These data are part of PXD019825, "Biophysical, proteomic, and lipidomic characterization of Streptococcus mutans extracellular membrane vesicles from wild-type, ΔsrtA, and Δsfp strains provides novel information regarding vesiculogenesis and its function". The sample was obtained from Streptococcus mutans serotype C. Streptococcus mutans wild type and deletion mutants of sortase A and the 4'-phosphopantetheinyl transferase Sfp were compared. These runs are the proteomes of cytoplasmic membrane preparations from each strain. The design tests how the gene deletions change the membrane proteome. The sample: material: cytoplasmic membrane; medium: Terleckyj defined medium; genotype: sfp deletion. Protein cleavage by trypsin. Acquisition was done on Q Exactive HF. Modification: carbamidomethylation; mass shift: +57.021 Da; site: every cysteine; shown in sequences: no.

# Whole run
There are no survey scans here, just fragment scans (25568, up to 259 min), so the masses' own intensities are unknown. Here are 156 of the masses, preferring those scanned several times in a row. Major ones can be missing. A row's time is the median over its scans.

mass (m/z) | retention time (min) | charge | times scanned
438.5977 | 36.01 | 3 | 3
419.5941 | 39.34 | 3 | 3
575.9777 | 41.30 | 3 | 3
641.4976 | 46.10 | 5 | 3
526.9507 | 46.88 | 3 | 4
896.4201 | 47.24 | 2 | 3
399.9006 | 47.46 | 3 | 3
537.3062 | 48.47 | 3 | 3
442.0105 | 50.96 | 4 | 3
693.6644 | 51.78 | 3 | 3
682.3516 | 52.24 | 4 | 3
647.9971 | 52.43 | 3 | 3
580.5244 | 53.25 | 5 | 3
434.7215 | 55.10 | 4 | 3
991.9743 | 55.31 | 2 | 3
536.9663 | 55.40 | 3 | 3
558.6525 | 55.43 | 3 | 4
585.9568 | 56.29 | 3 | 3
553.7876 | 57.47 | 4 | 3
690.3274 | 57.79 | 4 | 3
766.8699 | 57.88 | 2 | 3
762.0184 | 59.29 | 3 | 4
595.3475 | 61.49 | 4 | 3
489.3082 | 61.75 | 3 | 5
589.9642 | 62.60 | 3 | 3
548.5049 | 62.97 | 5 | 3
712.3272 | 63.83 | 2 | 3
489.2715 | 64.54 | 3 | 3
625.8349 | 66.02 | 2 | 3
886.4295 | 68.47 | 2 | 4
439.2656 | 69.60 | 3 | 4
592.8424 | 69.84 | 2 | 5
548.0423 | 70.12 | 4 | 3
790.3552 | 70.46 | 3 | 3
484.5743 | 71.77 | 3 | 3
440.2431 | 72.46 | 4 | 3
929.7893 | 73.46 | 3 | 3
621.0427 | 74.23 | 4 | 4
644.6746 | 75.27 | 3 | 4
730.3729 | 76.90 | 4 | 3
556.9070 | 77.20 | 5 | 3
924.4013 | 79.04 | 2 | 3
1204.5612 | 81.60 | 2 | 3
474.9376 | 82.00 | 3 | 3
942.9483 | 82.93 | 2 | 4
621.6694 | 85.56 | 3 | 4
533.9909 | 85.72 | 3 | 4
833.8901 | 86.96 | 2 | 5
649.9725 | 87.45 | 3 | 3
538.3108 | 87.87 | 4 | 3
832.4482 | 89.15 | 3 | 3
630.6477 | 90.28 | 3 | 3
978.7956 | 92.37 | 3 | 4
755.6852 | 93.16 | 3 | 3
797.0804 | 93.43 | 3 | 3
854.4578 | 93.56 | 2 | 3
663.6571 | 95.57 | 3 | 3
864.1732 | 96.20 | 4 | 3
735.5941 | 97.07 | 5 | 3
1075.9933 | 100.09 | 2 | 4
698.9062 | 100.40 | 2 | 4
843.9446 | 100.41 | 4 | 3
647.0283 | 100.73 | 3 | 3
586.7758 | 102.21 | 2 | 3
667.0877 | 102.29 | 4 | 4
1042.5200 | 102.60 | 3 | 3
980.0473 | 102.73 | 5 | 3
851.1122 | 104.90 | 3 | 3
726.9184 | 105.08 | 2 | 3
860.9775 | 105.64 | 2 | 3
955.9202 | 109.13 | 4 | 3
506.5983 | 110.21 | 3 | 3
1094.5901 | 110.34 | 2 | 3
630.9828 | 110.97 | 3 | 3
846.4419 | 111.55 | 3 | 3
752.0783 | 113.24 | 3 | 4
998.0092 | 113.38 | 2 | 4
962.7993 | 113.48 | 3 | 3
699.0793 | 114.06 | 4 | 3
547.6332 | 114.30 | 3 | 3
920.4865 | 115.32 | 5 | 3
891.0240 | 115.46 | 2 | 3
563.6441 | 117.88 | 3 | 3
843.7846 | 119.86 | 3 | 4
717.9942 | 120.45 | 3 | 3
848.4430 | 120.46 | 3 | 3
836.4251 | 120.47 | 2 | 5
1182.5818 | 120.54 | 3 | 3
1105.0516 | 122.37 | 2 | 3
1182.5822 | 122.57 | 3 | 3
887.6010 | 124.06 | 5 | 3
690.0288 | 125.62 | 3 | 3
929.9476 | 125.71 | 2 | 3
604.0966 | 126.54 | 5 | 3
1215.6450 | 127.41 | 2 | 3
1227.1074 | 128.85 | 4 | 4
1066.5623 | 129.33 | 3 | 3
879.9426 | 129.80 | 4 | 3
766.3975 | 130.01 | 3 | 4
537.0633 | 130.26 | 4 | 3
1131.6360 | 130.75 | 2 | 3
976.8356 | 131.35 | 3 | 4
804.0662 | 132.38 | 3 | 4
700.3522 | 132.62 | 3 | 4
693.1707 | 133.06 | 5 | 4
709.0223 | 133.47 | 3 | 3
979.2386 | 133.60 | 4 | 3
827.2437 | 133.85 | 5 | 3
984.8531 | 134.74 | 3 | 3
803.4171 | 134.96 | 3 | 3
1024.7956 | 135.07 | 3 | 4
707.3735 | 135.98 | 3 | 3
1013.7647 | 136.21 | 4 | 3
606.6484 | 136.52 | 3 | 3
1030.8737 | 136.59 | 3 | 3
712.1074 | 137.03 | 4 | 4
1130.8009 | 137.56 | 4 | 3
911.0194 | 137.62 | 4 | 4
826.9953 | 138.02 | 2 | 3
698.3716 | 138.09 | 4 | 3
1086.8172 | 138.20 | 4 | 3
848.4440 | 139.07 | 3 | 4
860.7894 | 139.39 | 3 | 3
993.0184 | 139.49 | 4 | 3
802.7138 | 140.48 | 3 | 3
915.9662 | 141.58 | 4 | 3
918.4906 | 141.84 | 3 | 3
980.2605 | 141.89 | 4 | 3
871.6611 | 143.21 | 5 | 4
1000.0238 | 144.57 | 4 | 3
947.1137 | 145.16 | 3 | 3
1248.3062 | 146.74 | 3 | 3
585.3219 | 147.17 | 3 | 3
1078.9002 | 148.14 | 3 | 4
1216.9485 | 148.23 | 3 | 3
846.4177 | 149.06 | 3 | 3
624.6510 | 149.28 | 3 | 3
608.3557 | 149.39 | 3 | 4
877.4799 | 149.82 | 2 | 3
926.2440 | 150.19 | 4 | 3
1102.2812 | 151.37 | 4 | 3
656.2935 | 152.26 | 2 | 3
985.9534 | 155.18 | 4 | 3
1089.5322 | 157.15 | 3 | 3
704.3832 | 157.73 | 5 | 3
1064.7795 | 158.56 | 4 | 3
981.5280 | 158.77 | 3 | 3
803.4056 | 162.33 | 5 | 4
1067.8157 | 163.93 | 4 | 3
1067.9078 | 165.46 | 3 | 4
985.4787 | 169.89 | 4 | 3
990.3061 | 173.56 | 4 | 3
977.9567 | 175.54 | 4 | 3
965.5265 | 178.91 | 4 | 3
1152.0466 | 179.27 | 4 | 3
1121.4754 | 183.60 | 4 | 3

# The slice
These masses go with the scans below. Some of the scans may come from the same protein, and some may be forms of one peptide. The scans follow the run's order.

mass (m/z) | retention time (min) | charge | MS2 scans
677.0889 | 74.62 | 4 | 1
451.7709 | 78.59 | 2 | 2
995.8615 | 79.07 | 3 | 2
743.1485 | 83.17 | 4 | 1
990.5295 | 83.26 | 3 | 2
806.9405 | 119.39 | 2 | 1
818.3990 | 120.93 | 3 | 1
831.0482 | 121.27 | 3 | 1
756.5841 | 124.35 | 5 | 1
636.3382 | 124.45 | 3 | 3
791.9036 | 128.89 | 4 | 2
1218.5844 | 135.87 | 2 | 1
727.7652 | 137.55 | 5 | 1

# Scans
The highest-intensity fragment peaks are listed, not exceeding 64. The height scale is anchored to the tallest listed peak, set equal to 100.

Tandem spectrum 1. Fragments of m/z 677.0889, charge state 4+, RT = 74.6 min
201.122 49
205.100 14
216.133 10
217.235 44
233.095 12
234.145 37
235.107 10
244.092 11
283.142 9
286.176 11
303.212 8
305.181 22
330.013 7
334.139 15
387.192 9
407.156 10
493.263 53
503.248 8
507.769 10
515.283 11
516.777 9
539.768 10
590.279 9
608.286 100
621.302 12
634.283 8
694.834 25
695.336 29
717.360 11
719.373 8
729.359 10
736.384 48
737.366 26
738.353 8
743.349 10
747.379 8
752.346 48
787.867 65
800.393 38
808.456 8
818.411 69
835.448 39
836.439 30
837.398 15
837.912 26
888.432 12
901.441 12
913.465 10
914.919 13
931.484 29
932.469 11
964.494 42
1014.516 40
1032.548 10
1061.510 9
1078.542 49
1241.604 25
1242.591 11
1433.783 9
Peptide candidates:
#1 IATMKGDTITVADFYNEVKNSTASK as its M+1 isotope (90%)
Labelled peaks: 234.145 y_2 +SK, 305.181 y_3 +A, 493.263 y_5 +ST, 286.176 b_3 +IAT, 717.360 b_7, 818.411 b_8 +T, 931.484 b_9 +I, 1032.548 b_10 +T, 516.777 b_10++, 216.133 y_2-H2O, 590.279 y_6-NH3, 743.349 y_13-NH3++, 800.393 b_8-H2O, 913.465 b_9-H2O, 1014.516 b_10-H2O, 507.769 b_10-H2O++, 334.139 internal ADF, 407.156 internal YNE

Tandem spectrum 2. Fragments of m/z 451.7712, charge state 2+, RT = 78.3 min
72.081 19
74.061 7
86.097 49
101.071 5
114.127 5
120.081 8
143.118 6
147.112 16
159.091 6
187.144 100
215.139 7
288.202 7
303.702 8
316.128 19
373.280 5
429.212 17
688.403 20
Peptide candidates:
#1 TIWELIK (85%)
Labelled peaks: 147.112 y_1 +K, 373.280 y_3 +LI, 688.403 y_5 +WE, 215.139 b_2 +TI, 74.061 a_1, 187.144 a_2, 316.128 internal WE, 429.212 internal IWE, 86.097 Imm-L/I, 159.091 Imm-W

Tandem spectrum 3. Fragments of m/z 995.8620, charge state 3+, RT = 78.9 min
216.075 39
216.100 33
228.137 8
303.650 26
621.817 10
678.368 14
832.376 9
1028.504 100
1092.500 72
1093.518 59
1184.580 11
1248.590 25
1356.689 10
Peptide candidates:
#1 AALKSGLVESGDNIVIVAGVPVGSGGTNTM(+15.99)R (60%)
Labelled peaks: 1092.500 y_11, 1248.590 y_13 +GV, 621.817 b_13++, 678.368 b_14++ +I, 1356.689 y_28-H2O++, 228.137 internal VAG

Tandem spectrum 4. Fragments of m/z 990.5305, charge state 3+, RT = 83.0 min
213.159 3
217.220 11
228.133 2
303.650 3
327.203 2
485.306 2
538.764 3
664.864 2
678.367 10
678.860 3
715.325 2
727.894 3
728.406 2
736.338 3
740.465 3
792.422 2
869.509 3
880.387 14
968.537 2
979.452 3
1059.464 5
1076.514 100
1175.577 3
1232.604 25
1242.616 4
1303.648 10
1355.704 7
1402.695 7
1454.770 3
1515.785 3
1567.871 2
Peptide candidates:
#1 AALKSGLVESGDNIVIVAGVPVGSGGTNTMR (90%)
Labelled peaks: 736.338 y_7, 880.387 y_9 +GS, 979.452 y_10 +V, 1076.514 y_11 +P, 538.764 y_11++, 1175.577 y_12 +V, 1232.604 y_13 +G, 1303.648 y_14 +A, 1402.695 y_15 +V, 1515.785 y_16 +I, 740.465 b_8, 869.509 b_9 +E, 1242.616 b_13, 1355.704 b_14 +I, 678.367 b_14++, 1454.770 b_15 +V, 727.894 b_15++, 1567.871 b_16 +I, 213.159 internal LV, 228.133 internal NI, 327.203 internal NIV

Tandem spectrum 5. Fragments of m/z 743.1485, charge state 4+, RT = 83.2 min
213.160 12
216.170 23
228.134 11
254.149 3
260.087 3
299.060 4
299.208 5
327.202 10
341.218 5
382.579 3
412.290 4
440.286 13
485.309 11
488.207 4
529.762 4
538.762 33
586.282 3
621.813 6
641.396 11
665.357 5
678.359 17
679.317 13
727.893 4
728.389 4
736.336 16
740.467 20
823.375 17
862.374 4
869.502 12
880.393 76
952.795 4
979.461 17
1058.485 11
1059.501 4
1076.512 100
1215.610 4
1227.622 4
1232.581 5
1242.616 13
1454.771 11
Same neutral mass as scan 4, in a different charge state and at about the same time. The peaks in common include scan 4's b_15, b_15++, y_7, y_9, y_10, y_11, y_11++ and y_13.
Peptide candidates:
#1 AALKSGLVESGDNIVIVAGVPVGSGGTNTMR (90%)
Labelled peaks: 679.317 y_6, 736.336 y_7 +G, 823.375 y_8 +S, 880.393 y_9 +G, 979.461 y_10 +V, 1076.512 y_11 +P, 538.762 y_11++, 1232.581 y_13 +GV, 641.396 b_7, 740.467 b_8 +V, 869.502 b_9 +E, 1242.616 b_13, 621.813 b_13++, 678.359 b_14++ +I, 1454.771 b_15 +V, 727.893 b_15++, 862.374 y_9-H2O, 1058.485 y_11-H2O, 1059.501 y_11-NH3, 529.762 y_11-H2O++, 213.160 internal LV, 228.134 internal NI, 254.149 internal GVP, 260.087 internal SGD, 327.202 internal NIV, 341.218 internal IVAG, 440.286 internal NIVI, 728.389 b_15++ isotope

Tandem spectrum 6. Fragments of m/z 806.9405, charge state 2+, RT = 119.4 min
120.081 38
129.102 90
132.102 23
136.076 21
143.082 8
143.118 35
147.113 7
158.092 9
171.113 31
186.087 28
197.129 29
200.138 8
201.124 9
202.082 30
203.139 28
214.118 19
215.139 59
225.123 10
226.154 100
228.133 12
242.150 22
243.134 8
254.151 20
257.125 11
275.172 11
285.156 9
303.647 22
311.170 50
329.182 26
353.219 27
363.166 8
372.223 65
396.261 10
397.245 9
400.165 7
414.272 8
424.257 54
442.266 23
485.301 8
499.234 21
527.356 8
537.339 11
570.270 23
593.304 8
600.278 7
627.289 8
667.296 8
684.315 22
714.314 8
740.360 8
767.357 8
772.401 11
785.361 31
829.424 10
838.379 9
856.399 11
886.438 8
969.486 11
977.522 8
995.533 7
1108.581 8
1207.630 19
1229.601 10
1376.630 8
Peptide candidates: no peptide assigned

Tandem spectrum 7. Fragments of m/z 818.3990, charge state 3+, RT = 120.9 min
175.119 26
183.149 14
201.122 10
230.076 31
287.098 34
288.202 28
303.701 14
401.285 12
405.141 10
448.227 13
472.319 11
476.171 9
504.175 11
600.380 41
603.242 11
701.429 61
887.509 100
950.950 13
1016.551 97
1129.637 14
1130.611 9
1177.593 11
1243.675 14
Peptide candidates:
#1 DNGYAVGGFNTNNLEWTQAILR (99%)
Labelled peaks: 175.119 y_1 +R, 288.202 y_2 +L, 401.285 y_3 +I, 472.319 y_4 +A, 600.380 y_5 +Q, 701.429 y_6 +T, 887.509 y_7 +W, 1016.551 y_8 +E, 1129.637 y_9 +L, 1243.675 y_10 +N, 230.076 b_2 +DN, 287.098 b_3 +G, 504.175 b_5-NH3, 603.242 b_6-NH3

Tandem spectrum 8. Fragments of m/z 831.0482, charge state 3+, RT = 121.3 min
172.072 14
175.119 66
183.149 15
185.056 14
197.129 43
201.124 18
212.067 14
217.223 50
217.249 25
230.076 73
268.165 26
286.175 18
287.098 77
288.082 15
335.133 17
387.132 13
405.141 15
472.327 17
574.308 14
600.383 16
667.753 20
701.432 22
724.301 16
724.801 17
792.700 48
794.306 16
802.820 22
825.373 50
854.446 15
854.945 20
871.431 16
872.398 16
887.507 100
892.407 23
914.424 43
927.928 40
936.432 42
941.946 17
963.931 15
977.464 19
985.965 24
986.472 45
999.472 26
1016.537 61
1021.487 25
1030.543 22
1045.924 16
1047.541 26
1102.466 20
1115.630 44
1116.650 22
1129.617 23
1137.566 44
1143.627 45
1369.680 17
Peptide candidates: none found

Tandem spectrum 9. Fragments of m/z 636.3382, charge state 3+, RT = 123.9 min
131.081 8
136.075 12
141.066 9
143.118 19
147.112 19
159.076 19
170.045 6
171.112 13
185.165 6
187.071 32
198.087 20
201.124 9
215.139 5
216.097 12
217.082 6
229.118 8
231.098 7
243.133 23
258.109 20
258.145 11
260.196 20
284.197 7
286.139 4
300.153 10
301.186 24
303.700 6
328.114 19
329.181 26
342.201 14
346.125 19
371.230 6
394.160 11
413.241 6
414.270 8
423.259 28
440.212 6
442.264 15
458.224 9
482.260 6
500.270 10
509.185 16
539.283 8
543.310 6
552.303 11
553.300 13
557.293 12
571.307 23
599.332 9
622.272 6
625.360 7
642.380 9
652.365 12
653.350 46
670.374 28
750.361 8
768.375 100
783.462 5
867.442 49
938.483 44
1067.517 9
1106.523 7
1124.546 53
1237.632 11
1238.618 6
Peptide candidates: unidentified

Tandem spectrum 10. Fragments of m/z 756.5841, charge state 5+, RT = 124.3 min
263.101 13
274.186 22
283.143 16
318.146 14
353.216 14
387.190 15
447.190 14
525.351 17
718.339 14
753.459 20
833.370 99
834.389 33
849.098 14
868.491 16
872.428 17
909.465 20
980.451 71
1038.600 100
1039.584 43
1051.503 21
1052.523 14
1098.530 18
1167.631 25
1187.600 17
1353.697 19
Peptide candidates:
#1 AM(+15.99)VETGIDFLAAGIGNIHGPYPANWEGLDLDHLKK (90%)
Labelled peaks: 525.351 y_4, 753.459 y_6 +LD, 868.491 y_7 +D, 1038.600 y_9 +GL, 1167.631 y_10 +E, 1353.697 y_11 +W, 1187.600 y_21++, 318.146 b_3 +AM(+15.99)V, 447.190 b_4 +E, 718.339 b_7 +TGI, 833.370 b_8 +D, 980.451 b_9 +F, 263.101 internal DF, 387.190 internal VETG

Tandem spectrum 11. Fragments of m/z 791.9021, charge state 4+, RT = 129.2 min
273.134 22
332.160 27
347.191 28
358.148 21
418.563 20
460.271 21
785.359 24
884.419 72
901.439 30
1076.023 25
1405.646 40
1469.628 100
Peptide candidates:
#1 SLMINWGVIPILTEKPASTDDM(+15.99)FEIAEK (60%)
Labelled peaks: 347.191 y_3 +AEK, 460.271 y_4 +I, 1469.628 y_13, 1076.023 y_19++, 332.160 b_3 +SLM, 901.439 b_8, 785.359 b_7-NH3, 884.419 b_8-NH3, 358.148 internal NWG

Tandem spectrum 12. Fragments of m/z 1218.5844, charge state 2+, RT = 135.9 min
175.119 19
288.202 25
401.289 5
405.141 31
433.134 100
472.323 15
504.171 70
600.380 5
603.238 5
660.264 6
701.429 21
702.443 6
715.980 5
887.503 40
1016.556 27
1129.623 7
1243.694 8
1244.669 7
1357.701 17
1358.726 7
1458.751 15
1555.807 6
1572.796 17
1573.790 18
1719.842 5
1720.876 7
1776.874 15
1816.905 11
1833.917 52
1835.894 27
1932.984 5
Compared with scan 7, this peptide measures about 17.02 Da lighter. Shared peaks include that scan's y_3, y_4, y_5, y_6, y_7, y_8, y_9 and y_10.
Peptide candidates:
#1 DN(-17.03)GYAVGGFNTNNLEWTQAILR (70%)
Labelled peaks: 175.119 y_1 +R, 288.202 y_2 +L, 401.289 y_3 +I, 472.323 y_4 +A, 600.380 y_5 +Q, 701.429 y_6 +T, 887.503 y_7 +W, 1016.556 y_8 +E, 1129.623 y_9 +L, 1243.694 y_10 +N, 1357.701 y_11 +N, 1458.751 y_12 +T, 1572.796 y_13 +N, 1776.874 y_15 +GF, 1833.917 y_16 +G, 1932.984 y_17 +V, 433.134 b_4, 504.171 b_5 +A, 603.238 b_6 +V, 660.264 b_7 +G, 1555.807 y_13-NH3, 1816.905 y_16-NH3, 405.141 a_4, 1573.790 y_13 isotope

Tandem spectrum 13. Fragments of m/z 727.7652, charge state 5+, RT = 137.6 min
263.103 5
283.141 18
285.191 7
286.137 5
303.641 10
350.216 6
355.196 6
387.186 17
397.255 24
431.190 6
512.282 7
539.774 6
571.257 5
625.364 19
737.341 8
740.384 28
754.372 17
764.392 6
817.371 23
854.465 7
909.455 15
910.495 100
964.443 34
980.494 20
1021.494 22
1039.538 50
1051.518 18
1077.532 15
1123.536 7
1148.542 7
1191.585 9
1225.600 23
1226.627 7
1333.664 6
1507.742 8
Peptide candidates:
#1 AMVETGIDFLAAGIGNIHGPYPANWEGLDLDHLK (90%)
Labelled peaks: 397.255 y_3 +HLK, 512.282 y_4 +D, 625.364 y_5 +L, 740.384 y_6 +D, 910.495 y_8 +GL, 1039.538 y_9 +E, 1225.600 y_10 +W, 1507.742 y_13 +PAN, 754.372 y_13++, 1123.536 y_20++, 431.190 b_4, 817.371 b_8, 964.443 b_9 +F, 1077.532 b_10 +L, 1148.542 b_11 +A, 571.257 b_6-H2O, 909.455 parent++++, 263.103 internal DF, 283.141 internal PAN, 286.137 internal GID, 387.186 internal VETG

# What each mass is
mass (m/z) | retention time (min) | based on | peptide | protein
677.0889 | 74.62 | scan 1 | IATMKGDTITVADFYNEVKNSTASK as its M+1 isotope | prsA
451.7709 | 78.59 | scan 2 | TIWELIK | ABC transporter permease (A0AAX1K451)
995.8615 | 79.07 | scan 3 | AALKSGLVESGDNIVIVAGVPVGSGGTNTM(+15.99)R (uncertain) | pykF, if the peptide is right
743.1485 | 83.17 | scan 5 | AALKSGLVESGDNIVIVAGVPVGSGGTNTMR | pykF
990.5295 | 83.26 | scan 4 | AALKSGLVESGDNIVIVAGVPVGSGGTNTMR | pykF
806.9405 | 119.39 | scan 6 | unlabelled | -
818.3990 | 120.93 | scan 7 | DNGYAVGGFNTNNLEWTQAILR | fbaA
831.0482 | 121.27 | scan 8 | unlabelled | -
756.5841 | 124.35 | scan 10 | AM(+15.99)VETGIDFLAAGIGNIHGPYPANWEGLDLDHLKK | fbaA
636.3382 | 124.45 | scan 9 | unlabelled | -
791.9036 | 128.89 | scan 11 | SLMINWGVIPILTEKPASTDDM(+15.99)FEIAEK (uncertain) | pykF, if the peptide is right
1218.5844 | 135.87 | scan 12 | DN(-17.03)GYAVGGFNTNNLEWTQAILR (uncertain) | fbaA, if the peptide is right
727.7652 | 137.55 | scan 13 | AMVETGIDFLAAGIGNIHGPYPANWEGLDLDHLK | fbaA

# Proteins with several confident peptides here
- Scans 7, 10 and 13: 3 peptides of Fructose-bisphosphate aldolase (fbaA, Q8DWG0). These scans cover residues 15-36 and 161-195 of its 293 residues. Scan 12 may belong here too.